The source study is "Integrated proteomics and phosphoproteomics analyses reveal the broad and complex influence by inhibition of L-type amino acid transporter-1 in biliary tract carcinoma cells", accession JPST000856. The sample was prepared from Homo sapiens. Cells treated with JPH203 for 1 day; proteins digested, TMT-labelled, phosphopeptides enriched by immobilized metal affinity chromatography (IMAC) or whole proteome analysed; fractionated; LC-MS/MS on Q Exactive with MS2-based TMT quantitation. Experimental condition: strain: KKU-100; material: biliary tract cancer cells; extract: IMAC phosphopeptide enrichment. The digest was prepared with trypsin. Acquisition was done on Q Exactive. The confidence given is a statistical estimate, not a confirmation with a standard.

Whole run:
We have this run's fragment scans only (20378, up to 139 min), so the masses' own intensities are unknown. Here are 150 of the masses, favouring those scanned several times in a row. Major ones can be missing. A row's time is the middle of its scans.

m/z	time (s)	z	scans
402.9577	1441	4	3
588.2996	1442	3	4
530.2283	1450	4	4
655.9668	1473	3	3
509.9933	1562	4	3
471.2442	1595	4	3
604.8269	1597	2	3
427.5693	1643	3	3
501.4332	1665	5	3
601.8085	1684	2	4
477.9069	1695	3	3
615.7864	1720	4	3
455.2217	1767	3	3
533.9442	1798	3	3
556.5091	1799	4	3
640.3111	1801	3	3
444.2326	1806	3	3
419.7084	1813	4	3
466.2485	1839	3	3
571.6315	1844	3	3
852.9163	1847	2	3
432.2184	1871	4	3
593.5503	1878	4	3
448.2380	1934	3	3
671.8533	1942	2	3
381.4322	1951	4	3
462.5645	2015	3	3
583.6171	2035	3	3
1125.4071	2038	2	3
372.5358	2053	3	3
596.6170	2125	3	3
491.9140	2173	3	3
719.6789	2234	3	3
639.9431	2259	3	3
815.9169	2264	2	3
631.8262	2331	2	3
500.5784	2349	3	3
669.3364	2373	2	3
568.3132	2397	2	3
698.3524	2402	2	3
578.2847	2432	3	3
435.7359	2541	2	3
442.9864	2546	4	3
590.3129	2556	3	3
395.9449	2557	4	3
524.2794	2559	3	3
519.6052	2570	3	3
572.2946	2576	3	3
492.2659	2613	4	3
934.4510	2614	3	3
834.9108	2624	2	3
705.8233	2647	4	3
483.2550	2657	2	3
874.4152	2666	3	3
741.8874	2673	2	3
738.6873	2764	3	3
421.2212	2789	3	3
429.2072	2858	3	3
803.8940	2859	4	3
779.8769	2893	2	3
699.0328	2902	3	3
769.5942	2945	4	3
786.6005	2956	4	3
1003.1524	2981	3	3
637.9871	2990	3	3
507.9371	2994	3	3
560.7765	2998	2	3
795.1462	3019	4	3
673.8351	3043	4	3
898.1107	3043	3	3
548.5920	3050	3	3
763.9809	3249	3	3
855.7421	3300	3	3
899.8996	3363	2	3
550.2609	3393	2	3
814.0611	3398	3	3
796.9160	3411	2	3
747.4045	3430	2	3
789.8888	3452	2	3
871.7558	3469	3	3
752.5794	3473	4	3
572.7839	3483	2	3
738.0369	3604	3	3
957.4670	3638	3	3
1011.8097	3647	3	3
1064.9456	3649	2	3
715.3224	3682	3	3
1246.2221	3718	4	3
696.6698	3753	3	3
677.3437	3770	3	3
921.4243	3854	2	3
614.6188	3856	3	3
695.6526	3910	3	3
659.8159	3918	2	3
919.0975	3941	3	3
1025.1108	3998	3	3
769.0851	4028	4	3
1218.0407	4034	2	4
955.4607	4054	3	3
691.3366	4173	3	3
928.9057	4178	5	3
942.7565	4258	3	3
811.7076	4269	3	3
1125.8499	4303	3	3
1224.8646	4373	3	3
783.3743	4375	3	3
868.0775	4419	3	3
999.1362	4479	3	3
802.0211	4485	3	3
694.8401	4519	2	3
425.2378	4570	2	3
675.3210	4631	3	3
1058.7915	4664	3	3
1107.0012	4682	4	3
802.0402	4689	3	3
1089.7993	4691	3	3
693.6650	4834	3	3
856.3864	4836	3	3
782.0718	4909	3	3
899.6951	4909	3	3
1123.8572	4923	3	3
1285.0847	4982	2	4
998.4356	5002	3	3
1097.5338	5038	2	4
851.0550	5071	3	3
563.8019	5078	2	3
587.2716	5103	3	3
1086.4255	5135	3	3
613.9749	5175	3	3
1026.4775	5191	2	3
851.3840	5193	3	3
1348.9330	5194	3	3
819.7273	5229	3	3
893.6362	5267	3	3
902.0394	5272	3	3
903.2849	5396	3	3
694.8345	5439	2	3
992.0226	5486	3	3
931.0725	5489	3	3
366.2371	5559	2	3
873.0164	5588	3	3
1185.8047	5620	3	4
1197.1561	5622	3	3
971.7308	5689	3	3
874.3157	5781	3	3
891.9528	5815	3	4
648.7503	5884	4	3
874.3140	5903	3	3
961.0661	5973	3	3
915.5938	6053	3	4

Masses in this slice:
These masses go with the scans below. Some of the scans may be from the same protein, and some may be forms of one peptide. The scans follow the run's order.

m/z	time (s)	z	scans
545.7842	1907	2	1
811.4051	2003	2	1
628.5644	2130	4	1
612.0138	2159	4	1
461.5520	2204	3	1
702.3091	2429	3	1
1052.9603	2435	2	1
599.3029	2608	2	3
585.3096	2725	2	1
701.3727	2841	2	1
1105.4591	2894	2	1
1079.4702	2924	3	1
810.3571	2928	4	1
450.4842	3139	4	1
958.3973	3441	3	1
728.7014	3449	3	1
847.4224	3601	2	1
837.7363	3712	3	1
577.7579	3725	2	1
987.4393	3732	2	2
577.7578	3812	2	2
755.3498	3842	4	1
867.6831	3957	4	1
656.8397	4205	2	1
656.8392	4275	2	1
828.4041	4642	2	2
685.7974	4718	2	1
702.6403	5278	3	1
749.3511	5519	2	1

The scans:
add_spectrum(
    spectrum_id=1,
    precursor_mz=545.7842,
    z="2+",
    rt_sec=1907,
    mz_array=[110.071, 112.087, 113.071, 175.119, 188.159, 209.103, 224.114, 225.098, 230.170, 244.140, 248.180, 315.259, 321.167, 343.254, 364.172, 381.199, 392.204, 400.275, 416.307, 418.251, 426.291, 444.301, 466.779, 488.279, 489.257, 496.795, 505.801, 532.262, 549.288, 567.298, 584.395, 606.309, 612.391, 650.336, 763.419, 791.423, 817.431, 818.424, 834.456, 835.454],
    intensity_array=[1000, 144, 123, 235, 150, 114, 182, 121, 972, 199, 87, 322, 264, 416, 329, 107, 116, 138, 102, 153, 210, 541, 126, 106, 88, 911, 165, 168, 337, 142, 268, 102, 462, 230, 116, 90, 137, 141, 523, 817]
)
Identified fragments:
110.071  immonium H
112.087  immonium R-NH3
175.119  y1
209.103  internal-AH
230.170  intact tag
244.140  y2-H3PO4
315.259  a1
343.254  b1
381.199  y3-H3PO4
416.307  a2
426.291  b2-H2O
444.301  b2
496.795  parent-H3PO4++
549.288  y5-H3PO4
584.395  a4
612.391  b4
650.336  y6-H3PO4
Leading candidate: (tmt)-LTPAHS(ph)R
Confidence: 0.99
Source protein: Formin-like protein 1 (FMNL1, O95466)

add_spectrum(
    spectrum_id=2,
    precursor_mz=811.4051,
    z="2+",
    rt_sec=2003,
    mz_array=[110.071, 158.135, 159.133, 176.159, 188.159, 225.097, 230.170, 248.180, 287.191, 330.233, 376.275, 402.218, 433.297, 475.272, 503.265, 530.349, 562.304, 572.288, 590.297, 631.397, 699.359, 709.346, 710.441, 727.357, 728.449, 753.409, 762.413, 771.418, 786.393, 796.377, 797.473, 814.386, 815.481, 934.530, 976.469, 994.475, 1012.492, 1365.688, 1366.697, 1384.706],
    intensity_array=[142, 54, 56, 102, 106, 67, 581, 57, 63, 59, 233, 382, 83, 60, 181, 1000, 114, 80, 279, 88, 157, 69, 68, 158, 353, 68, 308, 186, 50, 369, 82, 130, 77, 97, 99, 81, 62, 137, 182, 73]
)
Identified fragments:
110.071  immonium H
225.097  internal-SH
230.170  intact tag
287.191  b1
376.275  y1
402.218  b2
433.297  y2
475.272  a3
503.265  b3
530.349  y3
562.304  a4
572.288  b4-H2O
590.297  b4
631.397  y4
699.359  a5
709.346  b5-H2O
710.441  y5-H2O
727.357  b5
728.449  y5
762.413  parent-H3PO4++
796.377  b6-H3PO4
797.473  y6-H3PO4
934.530  y7-H3PO4
994.475  b8-H3PO4
Leading candidate: (tmt)-GDTSHS(ph)PTPGK(tmt)
Confidence: 0.98
Source protein: CTTNBP2 N-terminal-like protein (CTTNBP2NL, Q9P2B4)

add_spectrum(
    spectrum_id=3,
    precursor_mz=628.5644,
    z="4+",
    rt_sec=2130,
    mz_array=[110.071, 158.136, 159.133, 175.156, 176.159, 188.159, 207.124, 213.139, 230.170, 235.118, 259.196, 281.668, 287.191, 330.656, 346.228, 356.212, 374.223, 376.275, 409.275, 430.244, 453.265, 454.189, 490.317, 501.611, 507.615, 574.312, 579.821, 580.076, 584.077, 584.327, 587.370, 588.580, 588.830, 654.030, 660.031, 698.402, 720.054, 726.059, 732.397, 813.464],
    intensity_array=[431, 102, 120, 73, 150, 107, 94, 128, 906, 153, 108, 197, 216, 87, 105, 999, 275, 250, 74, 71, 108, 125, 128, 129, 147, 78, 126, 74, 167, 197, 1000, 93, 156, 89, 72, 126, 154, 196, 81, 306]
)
Identified fragments:
110.071  immonium H
207.124  internal-PH-CO
230.170  intact tag
235.118  internal-PH
259.196  a1
287.191  b1
356.212  b2-H3PO4
376.275  y1
453.265  b3-H3PO4
454.189  b2
490.317  y2
587.370  y3
698.402  y4-H2O
813.464  y5
Leading candidate: (tmt)-GS(ph)PHSEGGK(tmt)RS(ph)PEPNK(tmt)
Confidence: 0.75
Other candidates: (tmt)-GS(ph)PHS(ph)EGGK(tmt)RSPEPNK(tmt) - 0.10
Source protein: Nuclear receptor corepressor 2 (NCOR2, Q9Y618)

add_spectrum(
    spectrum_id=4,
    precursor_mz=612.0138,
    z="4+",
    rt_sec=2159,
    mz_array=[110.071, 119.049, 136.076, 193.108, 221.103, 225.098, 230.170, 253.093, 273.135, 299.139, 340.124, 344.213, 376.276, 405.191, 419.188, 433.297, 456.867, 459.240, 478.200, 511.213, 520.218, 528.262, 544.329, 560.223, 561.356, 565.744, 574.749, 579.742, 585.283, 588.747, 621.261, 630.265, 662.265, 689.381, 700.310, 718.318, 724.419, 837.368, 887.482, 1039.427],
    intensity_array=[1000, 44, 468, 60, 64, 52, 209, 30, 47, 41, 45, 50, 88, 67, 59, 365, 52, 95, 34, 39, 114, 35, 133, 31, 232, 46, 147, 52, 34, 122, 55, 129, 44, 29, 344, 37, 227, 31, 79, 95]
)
Identified fragments:
110.071  immonium H
136.076  immonium Y
225.098  internal-HS
230.170  intact tag
253.093  internal-DH
340.124  internal-DHS
344.213  b1
376.276  y1
419.188  b6-H3PO4++
433.297  y2
459.240  b2
520.218  b8-H3PO4++
528.262  b3-H3PO4
544.329  y3-NH3
561.356  y3
585.283  b4-H3PO4
588.747  b9-H3PO4++
662.265  b10-H3PO4++
700.310  b5-H3PO4
724.419  y4
837.368  b6-H3PO4
887.482  y5
1039.427  b8-H3PO4
Leading candidate: (tmt)-NDS(ph)GDHSDHM(ox)HYYQGK(tmt)
Confidence: 0.98
Source protein: RNA-binding protein 6 (RBM6, P78332)

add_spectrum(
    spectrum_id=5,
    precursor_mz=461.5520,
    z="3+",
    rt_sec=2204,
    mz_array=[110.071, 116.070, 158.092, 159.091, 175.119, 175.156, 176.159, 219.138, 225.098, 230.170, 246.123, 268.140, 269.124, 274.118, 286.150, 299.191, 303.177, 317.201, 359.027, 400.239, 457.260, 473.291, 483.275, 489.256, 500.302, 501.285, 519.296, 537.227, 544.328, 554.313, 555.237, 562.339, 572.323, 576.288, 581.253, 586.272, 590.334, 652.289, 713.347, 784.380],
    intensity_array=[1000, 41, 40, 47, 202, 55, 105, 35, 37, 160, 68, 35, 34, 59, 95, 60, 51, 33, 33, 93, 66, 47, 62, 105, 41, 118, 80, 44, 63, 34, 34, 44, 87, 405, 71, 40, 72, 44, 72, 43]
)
Identified fragments:
110.071  immonium H
158.092  y1-NH3
159.091  immonium W
175.119  y1
225.098  internal-HS
230.170  intact tag
246.123  internal-SW-CO
274.118  internal-SW
286.150  y2-NH3
303.177  y2
317.201  b1
400.239  b2-H3PO4
489.256  y3
501.285  b3-H3PO4
572.323  b4-H3PO4
576.288  y4
581.253  b3-H2O
652.289  b4-H2O
713.347  y5
784.380  y6
Leading candidate: (tmt)-ST(ph)TAHSWQR
Confidence: 0.60
Other candidates: (tmt)-S(ph)TTAHSWQR - 0.35
Source protein: G patch domain-containing protein 8 (GPATCH8, Q9UKJ3)

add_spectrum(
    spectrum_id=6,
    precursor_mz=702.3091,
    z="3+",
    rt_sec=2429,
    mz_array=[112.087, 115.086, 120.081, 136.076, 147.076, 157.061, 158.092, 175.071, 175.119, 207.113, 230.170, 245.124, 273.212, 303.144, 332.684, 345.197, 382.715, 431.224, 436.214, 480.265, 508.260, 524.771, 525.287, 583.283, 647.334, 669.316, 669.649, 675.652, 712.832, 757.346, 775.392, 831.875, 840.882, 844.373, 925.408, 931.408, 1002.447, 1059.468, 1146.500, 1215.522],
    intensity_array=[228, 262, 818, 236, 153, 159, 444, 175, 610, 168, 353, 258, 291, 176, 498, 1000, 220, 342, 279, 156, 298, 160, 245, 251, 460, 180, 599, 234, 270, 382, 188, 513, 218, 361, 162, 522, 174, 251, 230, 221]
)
Identified fragments:
112.087  immonium R-NH3
120.081  immonium F
136.076  immonium Y
147.076  internal-SS-CO
157.061  internal-SS-H2O
158.092  y1-NH3
175.071  internal-SS
175.119  y1
230.170  intact tag
245.124  y2-NH3
332.684  b3++
345.197  b1
431.224  b5-H3PO4++
436.214  y4
480.265  a2
508.260  b2
583.283  y5
647.334  b3-NH3
669.316  b11-H3PO4++
669.649  parent-H3PO4+++
712.832  b12-H3PO4++
757.346  y7
775.392  b4-NH3
831.875  y16-H3PO4++
844.373  y8
931.408  y9
1002.447  y10
1059.468  y11
1146.500  y12
1215.522  y13-H3PO4
Leading candidate: (tmt)-DYRQS(ph)SGASSSSFSSSR
Confidence: 0.98
Source protein: ATP-dependent RNA helicase DDX3X (DDX3X, O00571)

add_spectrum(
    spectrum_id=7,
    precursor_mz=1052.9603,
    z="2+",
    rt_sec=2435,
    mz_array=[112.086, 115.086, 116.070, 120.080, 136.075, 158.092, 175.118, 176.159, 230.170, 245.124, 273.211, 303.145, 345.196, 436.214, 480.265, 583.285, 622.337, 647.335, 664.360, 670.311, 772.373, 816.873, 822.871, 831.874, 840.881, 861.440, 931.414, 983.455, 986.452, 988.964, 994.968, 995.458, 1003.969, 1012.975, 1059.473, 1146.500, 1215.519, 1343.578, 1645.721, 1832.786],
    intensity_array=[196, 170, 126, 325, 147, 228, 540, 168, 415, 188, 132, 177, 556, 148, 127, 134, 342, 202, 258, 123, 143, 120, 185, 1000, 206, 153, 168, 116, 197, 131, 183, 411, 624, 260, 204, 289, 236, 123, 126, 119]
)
The same neutral mass as scan 6, at another charge and at about the same time. Recurring here: that scan's b1, y1, y4, y5, y9, y11 and y12.
Identified fragments:
112.086  immonium R-NH3
120.080  immonium F
136.075  immonium Y
158.092  y1-NH3
175.118  y1
230.170  intact tag
245.124  y2-NH3
345.196  b1
436.214  y4
480.265  a2
583.285  y5
647.335  b3-NH3
664.360  b3
670.311  y6
831.874  y16-H3PO4++
861.440  b5-H3PO4
931.414  y9
1003.969  parent-H3PO4++
1059.473  y11
1146.500  y12
1215.519  y13-H3PO4
1343.578  y14-H3PO4
Leading candidate: (tmt)-DYRQS(ph)SGASSSSFSSSR
Confidence: 0.95
Source protein: ATP-dependent RNA helicase DDX3X (DDX3X, O00571)

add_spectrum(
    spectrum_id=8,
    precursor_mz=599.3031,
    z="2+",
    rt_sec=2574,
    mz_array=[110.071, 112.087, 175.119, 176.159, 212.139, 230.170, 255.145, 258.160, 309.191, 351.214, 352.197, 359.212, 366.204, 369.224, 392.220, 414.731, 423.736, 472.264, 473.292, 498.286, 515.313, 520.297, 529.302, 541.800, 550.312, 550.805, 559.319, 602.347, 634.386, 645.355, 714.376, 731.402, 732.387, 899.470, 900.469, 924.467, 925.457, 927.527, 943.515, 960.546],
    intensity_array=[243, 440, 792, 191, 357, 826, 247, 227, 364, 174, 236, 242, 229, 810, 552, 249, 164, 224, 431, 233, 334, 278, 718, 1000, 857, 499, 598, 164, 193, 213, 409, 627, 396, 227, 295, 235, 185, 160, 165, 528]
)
Identified fragments:
112.087  immonium R-NH3
175.119  y1
230.170  intact tag
255.145  y2-NH3
351.214  y3-H2O
352.197  y3-NH3
359.212  b1
366.204  b4-H3PO4++
369.224  y3
414.731  b5-H3PO4++
498.286  b2-NH3
515.313  b2
550.312  parent-H3PO4++
634.386  a3
645.355  b3-NH3
731.402  b4-H3PO4
Leading candidate: (tmt)-ERFS(ph)PPR
Confidence: 0.99
Source protein: Serrate RNA effector molecule homolog (SRRT, Q9BXP5)

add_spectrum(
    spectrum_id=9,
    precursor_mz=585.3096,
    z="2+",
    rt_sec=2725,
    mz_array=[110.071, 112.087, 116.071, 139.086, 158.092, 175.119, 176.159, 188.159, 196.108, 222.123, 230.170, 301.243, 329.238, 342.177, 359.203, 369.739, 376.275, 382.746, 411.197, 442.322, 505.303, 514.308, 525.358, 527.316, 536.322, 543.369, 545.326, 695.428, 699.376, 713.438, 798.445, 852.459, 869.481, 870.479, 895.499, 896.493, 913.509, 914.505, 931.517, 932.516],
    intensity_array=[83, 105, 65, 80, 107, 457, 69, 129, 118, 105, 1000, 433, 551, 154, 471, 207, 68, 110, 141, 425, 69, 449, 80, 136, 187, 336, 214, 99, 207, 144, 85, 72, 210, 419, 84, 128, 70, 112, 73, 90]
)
Identified fragments:
112.087  immonium R-NH3
158.092  y1-NH3
175.119  y1
230.170  intact tag
301.243  a1
329.238  b1
342.177  y3-NH3
359.203  y3
442.322  b2
525.358  b3-H2O
536.322  parent-H3PO4++
543.369  b3
713.438  b5-H3PO4
Leading candidate: (tmt)-VLTTS(ph)PSR
Confidence: 0.90
Other candidates: (tmt)-VLTT(ph)SPSR - 0.05
Source protein: Pleckstrin homology-like domain family B member 1 (PHLDB1, Q86UU1)

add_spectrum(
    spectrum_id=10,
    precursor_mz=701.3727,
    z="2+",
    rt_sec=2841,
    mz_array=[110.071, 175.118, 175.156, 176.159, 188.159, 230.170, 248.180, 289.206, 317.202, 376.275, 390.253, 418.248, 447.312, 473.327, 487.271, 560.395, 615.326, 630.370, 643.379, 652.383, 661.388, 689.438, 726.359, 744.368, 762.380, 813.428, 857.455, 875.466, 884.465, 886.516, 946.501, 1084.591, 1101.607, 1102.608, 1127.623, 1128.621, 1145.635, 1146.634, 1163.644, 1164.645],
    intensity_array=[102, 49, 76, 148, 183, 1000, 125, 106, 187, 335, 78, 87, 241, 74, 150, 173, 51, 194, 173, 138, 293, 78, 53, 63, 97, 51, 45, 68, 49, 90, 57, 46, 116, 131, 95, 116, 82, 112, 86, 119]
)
Identified fragments:
230.170  intact tag
289.206  a1
317.202  b1
376.275  y1
390.253  a2
418.248  b2
447.312  y2
487.271  b3-H3PO4
560.395  y3
615.326  b4-H3PO4
652.383  parent-H3PO4++
689.438  y4
744.368  b5-H3PO4
857.455  b6-H3PO4
886.516  y6-H3PO4
Leading candidate: (tmt)-STS(ph)QELAK(tmt)
Confidence: 0.99
Source protein: Solute carrier family 45 member 4 (SLC45A4, Q5BKX6)

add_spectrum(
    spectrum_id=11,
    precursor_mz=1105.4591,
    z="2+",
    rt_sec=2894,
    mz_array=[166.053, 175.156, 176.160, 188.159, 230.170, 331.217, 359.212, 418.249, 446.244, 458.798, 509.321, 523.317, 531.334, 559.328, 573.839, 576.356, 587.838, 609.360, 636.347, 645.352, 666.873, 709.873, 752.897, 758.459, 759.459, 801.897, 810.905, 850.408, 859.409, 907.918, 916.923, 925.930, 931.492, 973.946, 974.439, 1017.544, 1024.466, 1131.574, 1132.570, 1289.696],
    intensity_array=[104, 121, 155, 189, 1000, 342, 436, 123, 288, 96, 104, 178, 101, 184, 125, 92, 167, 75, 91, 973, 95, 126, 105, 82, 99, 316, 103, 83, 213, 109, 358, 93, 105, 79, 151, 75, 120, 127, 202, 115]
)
Identified fragments:
166.053  y1
230.170  intact tag
331.217  a1
359.212  b1
418.249  a2
446.244  b2
531.334  a3
559.328  b3
636.347  b7-H2O++
645.352  b7++
709.873  b8++
801.897  b10-H3PO4++
859.409  b11-H3PO4++
916.923  b12-H3PO4++
973.946  b13-H3PO4++
1289.696  b7
Leading candidate: (tmt)-ESLK(tmt)EEDES(ph)DDDNM(ox)
Confidence: 0.99
Source protein: Proteasome subunit alpha type-3 (PSMA3, P25788)

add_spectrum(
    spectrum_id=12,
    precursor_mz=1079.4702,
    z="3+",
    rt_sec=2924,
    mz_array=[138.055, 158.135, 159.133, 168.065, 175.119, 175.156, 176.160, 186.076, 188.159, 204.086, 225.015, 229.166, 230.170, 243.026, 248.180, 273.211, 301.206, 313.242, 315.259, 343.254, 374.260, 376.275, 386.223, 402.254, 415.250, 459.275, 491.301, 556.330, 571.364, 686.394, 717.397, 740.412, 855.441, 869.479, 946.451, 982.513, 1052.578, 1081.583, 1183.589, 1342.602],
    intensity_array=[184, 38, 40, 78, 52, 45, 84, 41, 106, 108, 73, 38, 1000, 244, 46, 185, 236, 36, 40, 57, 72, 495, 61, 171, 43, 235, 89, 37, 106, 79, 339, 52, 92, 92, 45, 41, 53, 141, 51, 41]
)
Identified fragments:
230.170  intact tag
273.211  a1
301.206  b1
374.260  a2
376.275  y1
402.254  b2
459.275  b3
491.301  y2
556.330  b4
717.397  y4
740.412  b6
946.451  b17++
982.513  b8
1183.589  b10
Leading candidate: (tmt)-ATGPPSQNSNIGTGRGS(ph)EGDC(cam)S(ph)PEDK(tmt)
Confidence: 0.45
Other candidates: (tmt)-ATGPPSQNSNIGT(ph)GRGSEGDC(cam)S(ph)PEDK(tmt) - 0.30; (tmt)-ATGPPSQNSNIGT(ph)GRGS(ph)EGDC(cam)SPEDK(tmt) - 0.05; other - 0.20
Source protein: G patch domain-containing protein 8 (GPATCH8, Q9UKJ3)

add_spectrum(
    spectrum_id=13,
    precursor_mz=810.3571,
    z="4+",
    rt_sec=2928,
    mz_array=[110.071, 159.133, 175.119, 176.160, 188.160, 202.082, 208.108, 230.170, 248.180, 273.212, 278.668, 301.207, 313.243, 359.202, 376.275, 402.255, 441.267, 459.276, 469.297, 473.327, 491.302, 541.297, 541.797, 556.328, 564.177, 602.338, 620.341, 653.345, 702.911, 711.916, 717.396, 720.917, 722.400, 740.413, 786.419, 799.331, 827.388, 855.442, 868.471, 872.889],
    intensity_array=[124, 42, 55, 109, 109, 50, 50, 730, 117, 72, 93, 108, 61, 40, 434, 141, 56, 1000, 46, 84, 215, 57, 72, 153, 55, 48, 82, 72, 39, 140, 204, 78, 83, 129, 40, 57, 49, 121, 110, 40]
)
Identified fragments:
230.170  intact tag
273.212  a1
301.207  b1
359.202  y4++
376.275  y1
402.255  b2
441.267  b3-H2O
459.276  b3
491.302  y2
556.328  b4
602.338  y3-H2O
620.341  y3
717.396  y4
722.400  b6-H2O
740.413  b6
786.419  y5-H3PO4
868.471  b7
Leading candidate: (tmt)-ATGPPSQNS(ph)NIGTGRGSEGDC(cam)S(ph)PEDK(tmt) picked at isotope +2
Confidence: 0.40
Other candidates: (tmt)-ATGPPSQNSNIGTGRGS(ph)EGDC(cam)S(ph)PEDK(tmt) picked at isotope +2 - 0.25; (tmt)-ATGPPSQNSNIGT(ph)GRGSEGDC(cam)S(ph)PEDK(tmt) picked at isotope +2 - 0.15; other - 0.20
Source protein: G patch domain-containing protein 8 (GPATCH8, Q9UKJ3), if the peptide is right

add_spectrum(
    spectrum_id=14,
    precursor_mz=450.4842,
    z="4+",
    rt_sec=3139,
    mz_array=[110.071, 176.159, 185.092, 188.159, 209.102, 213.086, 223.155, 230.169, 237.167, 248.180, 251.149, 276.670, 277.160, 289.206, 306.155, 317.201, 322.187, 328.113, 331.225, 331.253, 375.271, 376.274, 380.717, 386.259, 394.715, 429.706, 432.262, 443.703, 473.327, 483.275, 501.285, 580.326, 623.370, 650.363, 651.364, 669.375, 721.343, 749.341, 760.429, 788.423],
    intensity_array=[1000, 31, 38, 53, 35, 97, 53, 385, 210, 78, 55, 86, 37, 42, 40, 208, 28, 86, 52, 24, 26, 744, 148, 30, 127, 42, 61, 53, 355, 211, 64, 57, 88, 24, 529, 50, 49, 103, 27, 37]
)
Identified fragments:
110.071  immonium H
185.092  internal-PD-CO
209.102  internal-AH
213.086  internal-PD
223.155  internal-HL-CO
230.169  intact tag
237.167  y2++
251.149  internal-HL
289.206  a1
306.155  internal-PAH
317.201  b1
322.187  internal-AHL
328.113  internal-PDD
376.274  y1
386.259  a2
394.715  b6-H3PO4++
443.703  b6++
473.327  y2
483.275  b3-H3PO4
580.326  b4-H3PO4
651.364  b5-H3PO4
721.343  a5
749.341  b5
788.423  b6-H3PO4
Leading candidate: (tmt)-SPS(ph)PAHLPDDPK(tmt)
Confidence: 0.99
Source protein: La-related protein 4B (LARP4B, Q92615)

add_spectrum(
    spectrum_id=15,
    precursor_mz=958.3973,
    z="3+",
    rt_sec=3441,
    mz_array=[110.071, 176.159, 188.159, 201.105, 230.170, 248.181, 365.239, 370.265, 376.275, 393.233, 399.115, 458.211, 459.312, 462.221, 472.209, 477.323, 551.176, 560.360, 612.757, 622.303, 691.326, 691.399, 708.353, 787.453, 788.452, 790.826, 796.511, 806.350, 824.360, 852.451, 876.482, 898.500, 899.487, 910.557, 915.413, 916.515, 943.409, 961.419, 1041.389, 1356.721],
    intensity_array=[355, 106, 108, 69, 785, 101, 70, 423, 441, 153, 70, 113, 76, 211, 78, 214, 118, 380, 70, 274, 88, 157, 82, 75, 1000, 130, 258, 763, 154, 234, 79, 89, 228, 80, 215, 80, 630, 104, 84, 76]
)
Identified fragments:
110.071  immonium H
230.170  intact tag
365.239  a1
376.275  y1
393.233  b1
459.312  y2-H2O
472.209  b7-H3PO4++
477.323  y2
560.360  y3-CH4SO
622.303  b4
691.326  b5-H3PO4
691.399  y4-CH4SO
788.452  y5-CH4SO
806.350  b6-H3PO4
852.451  y5
916.515  y6-CH4SO
943.409  b7-H3PO4
1041.389  b7
Leading candidate: (tmt)-YGGDS(ph)DHPS(ph)DGETSVQPMM(ox)TK(tmt)
Confidence: 0.30
Other candidates: (tmt)-YGGDS(ph)DHPSDGETS(ph)VQPMM(ox)TK(tmt) - 0.25; (tmt)-YGGDS(ph)DHPSDGET(ph)SVQPMM(ox)TK(tmt) - 0.15; (tmt)-YGGDSDHPS(ph)DGETS(ph)VQPMM(ox)TK(tmt) - 0.05; other - 0.25
Source protein: Microprocessor complex subunit DGCR8 (DGCR8, Q8WYQ5), if the peptide is right

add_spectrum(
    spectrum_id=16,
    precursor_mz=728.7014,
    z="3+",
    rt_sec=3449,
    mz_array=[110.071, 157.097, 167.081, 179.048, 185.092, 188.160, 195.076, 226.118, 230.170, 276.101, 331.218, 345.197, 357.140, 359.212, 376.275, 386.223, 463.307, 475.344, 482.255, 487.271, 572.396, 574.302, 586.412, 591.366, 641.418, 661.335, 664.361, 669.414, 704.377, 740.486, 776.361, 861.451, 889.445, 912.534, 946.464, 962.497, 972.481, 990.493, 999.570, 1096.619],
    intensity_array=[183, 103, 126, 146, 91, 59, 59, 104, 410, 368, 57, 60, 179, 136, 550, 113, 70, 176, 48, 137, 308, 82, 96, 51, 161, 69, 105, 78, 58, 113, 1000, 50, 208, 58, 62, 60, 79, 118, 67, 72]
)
Identified fragments:
157.097  internal-PS-CO
167.081  internal-PS-H2O
185.092  internal-PS
230.170  intact tag
331.218  a1
357.140  internal-PSGD
359.212  b1
376.275  y1
475.344  y2
487.271  b2
572.396  y3
574.302  b3
641.418  y4-H3PO4
661.335  b4
740.486  y5-H3PO4
776.361  b5
861.451  a6
889.445  b6
912.534  y7-H3PO4
962.497  a7
972.481  b7-H2O
990.493  b7
999.570  y8-H3PO4
1096.619  y9-H3PO4
Leading candidate: (tmt)-EQSSDLTPSGDVS(ph)PVK(tmt)
Confidence: 0.99
Source protein: Microprocessor complex subunit DGCR8 (DGCR8, Q8WYQ5)

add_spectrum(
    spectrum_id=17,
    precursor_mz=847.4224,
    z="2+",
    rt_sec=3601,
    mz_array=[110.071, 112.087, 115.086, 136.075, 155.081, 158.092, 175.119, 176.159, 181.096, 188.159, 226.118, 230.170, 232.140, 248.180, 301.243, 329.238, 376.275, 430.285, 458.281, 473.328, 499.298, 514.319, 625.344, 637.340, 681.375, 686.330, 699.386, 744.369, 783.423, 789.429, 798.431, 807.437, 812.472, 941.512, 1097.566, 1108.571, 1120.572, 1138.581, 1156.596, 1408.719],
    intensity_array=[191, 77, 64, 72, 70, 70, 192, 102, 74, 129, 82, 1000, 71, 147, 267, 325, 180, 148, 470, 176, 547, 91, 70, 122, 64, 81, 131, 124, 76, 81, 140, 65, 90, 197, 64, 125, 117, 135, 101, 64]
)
Identified fragments:
112.087  immonium R-NH3
155.081  internal-PG
158.092  y1-NH3
175.119  y1
230.170  intact tag
232.140  y2
301.243  a1
329.238  b1
430.285  a2
458.281  b2
499.298  y5
681.375  b5-H2O
699.386  b5
798.431  parent-H3PO4++
812.472  b6
941.512  b7
1097.566  b9-H3PO4
1138.581  y12-H3PO4
Leading candidate: (tmt)-VEPGSLESS(ph)PGLGR
Confidence: 0.95
Other candidates: (tmt)-VEPGSLES(ph)SPGLGR - 0.05
Source protein: La-related protein 4B (LARP4B, Q92615)

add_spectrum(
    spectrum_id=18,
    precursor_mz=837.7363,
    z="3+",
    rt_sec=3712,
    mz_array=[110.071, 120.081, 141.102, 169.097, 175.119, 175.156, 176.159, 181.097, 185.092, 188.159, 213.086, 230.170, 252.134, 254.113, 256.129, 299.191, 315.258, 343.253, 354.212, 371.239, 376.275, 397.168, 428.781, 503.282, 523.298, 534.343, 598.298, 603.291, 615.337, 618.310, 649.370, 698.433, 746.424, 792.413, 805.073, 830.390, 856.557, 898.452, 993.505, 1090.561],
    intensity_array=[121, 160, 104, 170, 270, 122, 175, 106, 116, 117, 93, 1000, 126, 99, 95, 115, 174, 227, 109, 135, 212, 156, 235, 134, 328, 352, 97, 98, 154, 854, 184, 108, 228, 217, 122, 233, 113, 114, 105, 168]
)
Identified fragments:
175.119  y1
230.170  intact tag
315.258  a1
343.253  b1
354.212  y3-NH3
371.239  y3
428.781  y5++
503.282  b2
615.337  y8++
618.310  b3
792.413  y12-H3PO4++
805.073  parent-H3PO4+++
830.390  b5
856.557  y5
898.452  y14-H3PO4++
Leading candidate: (tmt)-LC(cam)DPDGLS(ph)DEEDQK(tmt)PVR
Confidence: 0.99
Source protein: Protein cramped-like (CRAMP1, Q96RY5)

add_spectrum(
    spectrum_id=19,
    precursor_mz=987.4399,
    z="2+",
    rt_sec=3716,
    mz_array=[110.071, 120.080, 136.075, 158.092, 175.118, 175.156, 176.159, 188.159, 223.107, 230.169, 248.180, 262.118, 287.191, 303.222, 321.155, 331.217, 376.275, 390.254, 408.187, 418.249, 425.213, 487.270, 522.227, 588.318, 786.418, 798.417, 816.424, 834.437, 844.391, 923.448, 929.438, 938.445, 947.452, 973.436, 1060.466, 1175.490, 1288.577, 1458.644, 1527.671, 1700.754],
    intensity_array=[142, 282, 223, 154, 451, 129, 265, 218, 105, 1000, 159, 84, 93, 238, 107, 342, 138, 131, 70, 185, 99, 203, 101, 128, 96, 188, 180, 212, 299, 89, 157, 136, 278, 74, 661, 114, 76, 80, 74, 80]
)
Identified fragments:
120.080  immonium F
136.075  immonium Y
158.092  y1-NH3
175.118  y1
230.169  intact tag
262.118  internal-FN
303.222  a1
321.155  y2-NH3
331.217  b1
390.254  a2
408.187  y3-NH3
418.249  b2
425.213  y3
487.270  b3-H3PO4
522.227  y4-NH3
588.318  b4-H3PO4
816.424  b6-H3PO4
844.391  y7
938.445  parent-H3PO4++
973.436  y8
1060.466  y9
1175.490  y10
1288.577  y11
1458.644  y13-H3PO4
Leading candidate: (tmt)-TSS(ph)TLDSEGTFNSYR
Confidence: 0.75
Other candidates: (tmt)-TSST(ph)LDSEGTFNSYR - 0.25
Source protein: TBC1 domain family member 5 (TBC1D5, Q92609)

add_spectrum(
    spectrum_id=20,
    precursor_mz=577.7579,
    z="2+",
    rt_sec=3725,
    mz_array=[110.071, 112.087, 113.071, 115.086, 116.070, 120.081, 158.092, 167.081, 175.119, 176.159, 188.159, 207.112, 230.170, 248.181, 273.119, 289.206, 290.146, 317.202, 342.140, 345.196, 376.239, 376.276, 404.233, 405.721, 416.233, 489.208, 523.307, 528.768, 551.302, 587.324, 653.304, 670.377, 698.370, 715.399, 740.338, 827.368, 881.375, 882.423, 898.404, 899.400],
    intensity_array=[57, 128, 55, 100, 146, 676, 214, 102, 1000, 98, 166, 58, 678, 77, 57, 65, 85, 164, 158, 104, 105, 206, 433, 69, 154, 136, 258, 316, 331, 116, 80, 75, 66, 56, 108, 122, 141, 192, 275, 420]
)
Identified fragments:
112.087  immonium R-NH3
120.081  immonium F
158.092  y1-NH3
175.119  y1
230.170  intact tag
273.119  y2-NH3
289.206  a1
290.146  y2
317.202  b1
376.239  a2
404.233  b2
523.307  a3
528.768  parent-H3PO4++
551.302  b3
653.304  y5-H3PO4
670.377  a4
698.370  b4
740.338  y6-H3PO4
882.423  b6-H3PO4
Leading candidate: (tmt)-SSFFS(ph)DR
Confidence: 0.99
Source protein: ATP-dependent RNA helicase DDX3X (DDX3X, O00571)

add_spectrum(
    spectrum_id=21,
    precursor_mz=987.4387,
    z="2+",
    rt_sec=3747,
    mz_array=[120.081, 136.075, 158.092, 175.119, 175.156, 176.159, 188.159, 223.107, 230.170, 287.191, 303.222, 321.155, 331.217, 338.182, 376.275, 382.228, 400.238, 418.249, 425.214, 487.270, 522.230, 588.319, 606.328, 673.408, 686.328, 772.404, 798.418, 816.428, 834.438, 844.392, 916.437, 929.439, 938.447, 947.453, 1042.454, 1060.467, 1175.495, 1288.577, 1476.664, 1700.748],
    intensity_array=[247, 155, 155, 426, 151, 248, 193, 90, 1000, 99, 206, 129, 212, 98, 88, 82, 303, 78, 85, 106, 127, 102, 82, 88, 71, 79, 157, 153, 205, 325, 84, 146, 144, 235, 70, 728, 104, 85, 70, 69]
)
Identified fragments:
120.081  immonium F
136.075  immonium Y
158.092  y1-NH3
175.119  y1
230.170  intact tag
303.222  a1
321.155  y2-NH3
331.217  b1
338.182  y2
400.238  b2-H2O
418.249  b2
425.214  y3
487.270  b3-H3PO4
522.230  y4-NH3
588.319  b4-H3PO4
686.328  y5
816.428  b6-H3PO4
844.392  y7
938.447  parent-H3PO4++
1042.454  y9-H2O
1060.467  y9
1175.495  y10
1288.577  y11
Leading candidate: (tmt)-TSS(ph)TLDSEGTFNSYR
Confidence: 0.50
Other candidates: (tmt)-TS(ph)STLDSEGTFNSYR - 0.30; (tmt)-TSST(ph)LDSEGTFNSYR - 0.20
Source protein: TBC1 domain family member 5 (TBC1D5, Q92609)

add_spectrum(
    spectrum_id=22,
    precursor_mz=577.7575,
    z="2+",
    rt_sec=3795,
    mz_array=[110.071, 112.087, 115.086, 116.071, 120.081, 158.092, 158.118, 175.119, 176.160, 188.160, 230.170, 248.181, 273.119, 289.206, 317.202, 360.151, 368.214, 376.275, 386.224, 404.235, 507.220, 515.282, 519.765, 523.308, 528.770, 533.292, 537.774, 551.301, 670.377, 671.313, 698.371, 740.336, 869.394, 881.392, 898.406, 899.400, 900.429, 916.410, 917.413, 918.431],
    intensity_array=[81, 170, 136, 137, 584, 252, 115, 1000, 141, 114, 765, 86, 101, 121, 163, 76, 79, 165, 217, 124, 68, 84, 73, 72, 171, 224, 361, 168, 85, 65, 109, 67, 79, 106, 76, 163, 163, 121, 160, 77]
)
Identified fragments:
112.087  immonium R-NH3
120.081  immonium F
158.092  y1-NH3
175.119  y1
230.170  intact tag
273.119  y2-NH3
289.206  a1
317.202  b1
360.151  y3-NH3
386.224  b2-H3PO4
507.220  y4-NH3
528.770  parent-H3PO4++
533.292  b3-H3PO4
671.313  y5
740.336  y6-H3PO4
Leading candidate: (tmt)-SS(ph)FFSDR
Confidence: 0.65
Other candidates: (tmt)-SSFFS(ph)DR - 0.35
Source protein: ATP-dependent RNA helicase DDX3X (DDX3X, O00571)

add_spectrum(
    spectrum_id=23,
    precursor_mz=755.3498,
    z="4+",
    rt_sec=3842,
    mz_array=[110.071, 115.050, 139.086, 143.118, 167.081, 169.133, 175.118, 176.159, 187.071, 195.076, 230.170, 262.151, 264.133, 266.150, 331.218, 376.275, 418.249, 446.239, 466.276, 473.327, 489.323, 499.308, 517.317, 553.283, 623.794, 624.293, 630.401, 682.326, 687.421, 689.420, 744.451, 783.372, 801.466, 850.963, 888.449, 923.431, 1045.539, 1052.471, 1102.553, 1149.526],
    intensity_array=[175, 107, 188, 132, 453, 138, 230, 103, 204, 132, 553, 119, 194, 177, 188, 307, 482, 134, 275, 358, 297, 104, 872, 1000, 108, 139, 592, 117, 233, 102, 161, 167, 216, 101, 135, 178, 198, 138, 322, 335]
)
Identified fragments:
110.071  immonium H
115.050  internal-GG
175.118  y1
187.071  internal-GE
230.170  intact tag
262.151  y2
331.218  b1
418.249  b2
489.323  a3
499.308  b3-H2O
517.317  b3
553.283  y5
630.401  b4
682.326  y6
687.421  b5
744.451  b6
783.372  y7
801.466  b7
923.431  y9-CH4SO
1045.539  b9
1052.471  y10-CH4SO
1102.553  b10
1149.526  y11-CH4SO
Leading candidate: (tmt)-TSVLGGGEDGIEPVS(ph)PPEGM(ox)TEPGHSR picked at isotope +1
Confidence: 0.95
Source protein: Nuclear receptor corepressor 2 (NCOR2, Q9Y618)

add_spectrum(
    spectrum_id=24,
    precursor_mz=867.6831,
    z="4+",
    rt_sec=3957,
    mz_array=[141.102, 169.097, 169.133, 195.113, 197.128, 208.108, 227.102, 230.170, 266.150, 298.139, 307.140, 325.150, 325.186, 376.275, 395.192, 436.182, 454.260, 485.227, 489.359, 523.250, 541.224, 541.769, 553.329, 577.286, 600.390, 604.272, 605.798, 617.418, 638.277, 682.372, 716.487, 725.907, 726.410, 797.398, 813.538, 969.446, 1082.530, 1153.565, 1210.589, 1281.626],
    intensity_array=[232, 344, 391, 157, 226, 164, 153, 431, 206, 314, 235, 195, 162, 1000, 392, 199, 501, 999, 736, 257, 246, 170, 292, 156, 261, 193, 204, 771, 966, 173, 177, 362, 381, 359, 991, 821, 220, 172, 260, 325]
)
Identified fragments: nothing assigned
Leading candidate: unidentified

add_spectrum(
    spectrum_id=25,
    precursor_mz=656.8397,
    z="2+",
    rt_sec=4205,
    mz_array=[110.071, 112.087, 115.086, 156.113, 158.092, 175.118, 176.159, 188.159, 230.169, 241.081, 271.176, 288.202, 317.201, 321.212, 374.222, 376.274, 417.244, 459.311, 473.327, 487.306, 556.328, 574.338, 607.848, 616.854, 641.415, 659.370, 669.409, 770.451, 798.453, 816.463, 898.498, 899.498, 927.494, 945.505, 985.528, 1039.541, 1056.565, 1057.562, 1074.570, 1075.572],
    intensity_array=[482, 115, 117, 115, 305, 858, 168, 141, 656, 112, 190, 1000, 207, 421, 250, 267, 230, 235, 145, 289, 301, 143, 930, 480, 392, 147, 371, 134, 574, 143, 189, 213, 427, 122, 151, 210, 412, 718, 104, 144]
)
Identified fragments:
112.087  immonium R-NH3
158.092  y1-NH3
175.118  y1
230.169  intact tag
271.176  y2-NH3
288.202  y2
317.201  b1
374.222  b2
417.244  y3
459.311  a3
487.306  b3
556.328  b4-H3PO4
607.848  parent-H3PO4++
659.370  y5
669.409  b5-H3PO4
798.453  b6-H3PO4
898.498  y8-H3PO4
899.498  y8-H3PO4 isotope
927.494  b7-H3PO4
Leading candidate: (tmt)-SGLS(ph)LEELR
Confidence: 0.99
Source protein: Kinesin-like protein KIF1B (KIF1B, O60333)

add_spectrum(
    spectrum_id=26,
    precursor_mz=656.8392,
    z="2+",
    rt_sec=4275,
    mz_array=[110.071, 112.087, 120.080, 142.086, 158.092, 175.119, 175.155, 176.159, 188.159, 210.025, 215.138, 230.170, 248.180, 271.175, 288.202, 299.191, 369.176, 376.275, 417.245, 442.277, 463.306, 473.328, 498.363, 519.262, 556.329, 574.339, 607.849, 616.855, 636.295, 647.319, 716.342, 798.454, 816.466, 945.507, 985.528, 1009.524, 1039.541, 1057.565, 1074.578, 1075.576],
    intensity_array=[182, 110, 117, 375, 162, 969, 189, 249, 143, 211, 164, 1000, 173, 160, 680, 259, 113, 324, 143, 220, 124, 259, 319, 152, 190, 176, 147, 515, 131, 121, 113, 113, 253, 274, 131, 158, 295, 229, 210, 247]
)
Same precursor as scan 25. A modification may sit on another residue here, which would move the fragments between the two sites. The peaks in common include that scan's y1, y2 and y3.
Identified fragments:
112.087  immonium R-NH3
158.092  y1-NH3
175.119  y1
230.170  intact tag
271.175  y2-NH3
288.202  y2
369.176  a1
417.245  y3
556.329  b4-H3PO4
607.849  parent-H3PO4++
636.295  b4-H2O
798.454  b6-H3PO4
Leading candidate: (tmt)-S(ph)GLSLEELR
Confidence: 0.90
Other candidates: (tmt)-SGLS(ph)LEELR - 0.05
Source protein: Kinesin-like protein KIF1B (KIF1B, O60333)

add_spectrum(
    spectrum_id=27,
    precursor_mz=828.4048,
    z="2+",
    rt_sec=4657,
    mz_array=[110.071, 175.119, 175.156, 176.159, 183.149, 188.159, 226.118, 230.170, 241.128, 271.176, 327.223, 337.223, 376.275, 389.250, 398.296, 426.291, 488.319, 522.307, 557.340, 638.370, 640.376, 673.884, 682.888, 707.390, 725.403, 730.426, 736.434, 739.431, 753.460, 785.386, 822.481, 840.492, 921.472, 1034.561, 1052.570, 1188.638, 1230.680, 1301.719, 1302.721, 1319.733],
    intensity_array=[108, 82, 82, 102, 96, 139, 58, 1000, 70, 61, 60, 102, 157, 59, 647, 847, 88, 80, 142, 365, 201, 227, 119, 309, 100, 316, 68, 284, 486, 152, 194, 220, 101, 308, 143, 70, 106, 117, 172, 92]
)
Identified fragments: nothing assigned
Leading candidate: not identified

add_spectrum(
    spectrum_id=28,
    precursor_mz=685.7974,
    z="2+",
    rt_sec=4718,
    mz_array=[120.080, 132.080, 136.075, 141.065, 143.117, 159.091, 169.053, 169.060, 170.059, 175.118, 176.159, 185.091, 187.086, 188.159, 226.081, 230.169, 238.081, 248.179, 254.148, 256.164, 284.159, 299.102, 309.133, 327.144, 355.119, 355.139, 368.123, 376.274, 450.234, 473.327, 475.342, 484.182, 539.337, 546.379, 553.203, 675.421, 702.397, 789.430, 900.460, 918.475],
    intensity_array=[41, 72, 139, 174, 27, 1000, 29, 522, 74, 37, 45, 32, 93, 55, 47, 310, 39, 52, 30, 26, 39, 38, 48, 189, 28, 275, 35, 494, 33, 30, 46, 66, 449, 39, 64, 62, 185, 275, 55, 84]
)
Identified fragments:
136.075  immonium Y
159.091  immonium W
169.060  b2-H3PO4
230.169  intact tag
355.139  b3-H3PO4
376.274  y1
484.182  b4-H3PO4
539.337  y2
702.397  y3
789.430  y4
900.460  y5-H2O
918.475  y5
Leading candidate: (ac)-S(ph)GWESYYK(tmt)
Confidence: 0.99
Source protein: X-ray repair cross-complementing protein 6 (XRCC6, P12956)

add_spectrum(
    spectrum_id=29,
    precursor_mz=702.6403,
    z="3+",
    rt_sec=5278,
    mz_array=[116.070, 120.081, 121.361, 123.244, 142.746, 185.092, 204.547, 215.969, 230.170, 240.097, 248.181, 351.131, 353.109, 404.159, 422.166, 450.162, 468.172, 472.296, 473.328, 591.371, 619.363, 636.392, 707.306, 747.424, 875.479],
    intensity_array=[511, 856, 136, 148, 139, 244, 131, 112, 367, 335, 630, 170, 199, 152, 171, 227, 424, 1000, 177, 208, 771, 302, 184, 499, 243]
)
Identified fragments:
116.070  y1
120.081  immonium F
185.092  y2-H3PO4
230.170  intact tag
472.296  b2
591.371  a3
619.363  b3
747.424  b4
875.479  b5
Leading candidate: (tmt)-LEFQQQLGEAPS(ph)DAS(ph)P
Confidence: 0.90
Source protein: Bublin coiled-coil protein (BBLN, Q9BUW7)

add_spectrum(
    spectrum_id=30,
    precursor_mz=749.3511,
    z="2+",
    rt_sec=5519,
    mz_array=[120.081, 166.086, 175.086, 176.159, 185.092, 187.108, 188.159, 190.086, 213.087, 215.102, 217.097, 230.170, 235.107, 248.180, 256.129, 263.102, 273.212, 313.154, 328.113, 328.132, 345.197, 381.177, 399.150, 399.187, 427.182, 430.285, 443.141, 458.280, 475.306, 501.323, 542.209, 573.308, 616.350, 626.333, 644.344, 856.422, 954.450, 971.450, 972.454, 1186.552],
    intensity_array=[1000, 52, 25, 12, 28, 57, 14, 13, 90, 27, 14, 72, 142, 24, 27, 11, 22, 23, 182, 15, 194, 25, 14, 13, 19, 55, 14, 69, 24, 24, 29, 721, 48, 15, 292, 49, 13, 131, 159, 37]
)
Identified fragments:
120.081  immonium F
166.086  y1
185.092  internal-PD-CO
187.108  internal-DV-CO
213.087  internal-PD
215.102  internal-DV
230.170  intact tag
235.107  internal-DF-CO
263.102  internal-DF
313.154  y2
328.113  internal-PDD
345.197  b1
399.150  internal-DAPD
427.182  internal-PDDV
430.285  a2
458.280  b2
542.209  internal-PDDVD
573.308  b3
616.350  a4
626.333  b4-H2O
644.344  b4
856.422  b6
971.450  b7
972.454  b7 isotope
Leading candidate: (tmt)-DLDAPDDVDFF
Confidence: 0.99
Source protein: Serrate RNA effector molecule homolog (SRRT, Q9BXP5)

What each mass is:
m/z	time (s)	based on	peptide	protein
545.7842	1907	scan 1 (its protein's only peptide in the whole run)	(tmt)-LTPAHS(ph)R	FMNL1 (rests on one peptide)
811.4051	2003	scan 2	(tmt)-GDTSHS(ph)PTPGK(tmt)	CTTNBP2NL
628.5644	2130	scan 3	(tmt)-GS(ph)PHSEGGK(tmt)RS(ph)PEPNK(tmt) (site uncertain)	NCOR2
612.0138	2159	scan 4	(tmt)-NDS(ph)GDHSDHM(ox)HYYQGK(tmt)	RBM6
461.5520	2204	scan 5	(tmt)-ST(ph)TAHSWQR (site uncertain)	GPATCH8
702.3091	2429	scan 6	(tmt)-DYRQS(ph)SGASSSSFSSSR	DDX3X
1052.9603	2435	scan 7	(tmt)-DYRQS(ph)SGASSSSFSSSR	DDX3X
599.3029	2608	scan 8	(tmt)-ERFS(ph)PPR	SRRT
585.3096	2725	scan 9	(tmt)-VLTTS(ph)PSR (site uncertain)	PHLDB1
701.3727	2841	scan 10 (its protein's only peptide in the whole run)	(tmt)-STS(ph)QELAK(tmt)	SLC45A4 (rests on one peptide)
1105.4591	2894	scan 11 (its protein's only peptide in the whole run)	(tmt)-ESLK(tmt)EEDES(ph)DDDNM(ox)	PSMA3 (rests on one peptide)
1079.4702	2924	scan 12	(tmt)-ATGPPSQNSNIGTGRGS(ph)EGDC(cam)S(ph)PEDK(tmt) (site uncertain)	GPATCH8
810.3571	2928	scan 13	(tmt)-ATGPPSQNS(ph)NIGTGRGSEGDC(cam)S(ph)PEDK(tmt) picked at isotope +2 (only a guess)	GPATCH8, if the peptide is right
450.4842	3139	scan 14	(tmt)-SPS(ph)PAHLPDDPK(tmt)	LARP4B
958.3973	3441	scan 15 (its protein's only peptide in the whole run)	(tmt)-YGGDS(ph)DHPS(ph)DGETSVQPMM(ox)TK(tmt) (only a guess)	DGCR8, if the peptide is right (rests on one peptide)
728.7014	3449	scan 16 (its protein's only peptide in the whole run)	(tmt)-EQSSDLTPSGDVS(ph)PVK(tmt)	DGCR8 (rests on one peptide)
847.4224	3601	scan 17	(tmt)-VEPGSLESS(ph)PGLGR (site uncertain)	LARP4B
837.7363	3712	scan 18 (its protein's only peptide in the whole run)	(tmt)-LC(cam)DPDGLS(ph)DEEDQK(tmt)PVR	CRAMP1 (rests on one peptide)
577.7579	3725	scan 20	(tmt)-SSFFS(ph)DR	DDX3X
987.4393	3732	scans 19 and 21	(tmt)-TSS(ph)TLDSEGTFNSYR (site uncertain)	TBC1D5
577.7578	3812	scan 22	(tmt)-SS(ph)FFSDR (site uncertain)	DDX3X
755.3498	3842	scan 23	(tmt)-TSVLGGGEDGIEPVS(ph)PPEGM(ox)TEPGHSR picked at isotope +1	NCOR2
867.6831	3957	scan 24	not assigned	-
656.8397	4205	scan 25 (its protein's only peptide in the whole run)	(tmt)-SGLS(ph)LEELR	KIF1B (rests on one peptide)
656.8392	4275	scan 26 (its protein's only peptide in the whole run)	(tmt)-S(ph)GLSLEELR (site uncertain)	KIF1B (rests on one peptide)
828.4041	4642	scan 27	not assigned	-
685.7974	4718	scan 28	(ac)-S(ph)GWESYYK(tmt)	XRCC6
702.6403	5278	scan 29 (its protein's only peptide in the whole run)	(tmt)-LEFQQQLGEAPS(ph)DAS(ph)P	BBLN (rests on one peptide)
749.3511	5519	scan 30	(tmt)-DLDAPDDVDFF	SRRT

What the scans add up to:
- Scans 3 and 23: 2 peptides of Nuclear receptor corepressor 2 (NCOR2, Q9Y618). These scans cover residues 2193-2235 of its 2514 residues.
- Scans 5 and 12: 2 peptides of G patch domain-containing protein 8 (GPATCH8, Q9UKJ3). These scans cover residues 976-984 and 1060-1085 of its 1502 residues. Scan 13 may belong here too.
- Scans 6, 7, 20 and 22: 2 peptides of ATP-dependent RNA helicase DDX3X (DDX3X, O00571). These scans cover residues 82-88 and 601-617 of its 662 residues.
- Scans 8 and 30: 2 peptides of Serrate RNA effector molecule homolog (SRRT, Q9BXP5). These scans cover residues 64-70 and 866-876 of its 876 residues.
- Scans 14 and 17: 2 peptides of La-related protein 4B (LARP4B, Q92615). These scans cover residues 480-493 and 599-610 of its 738 residues.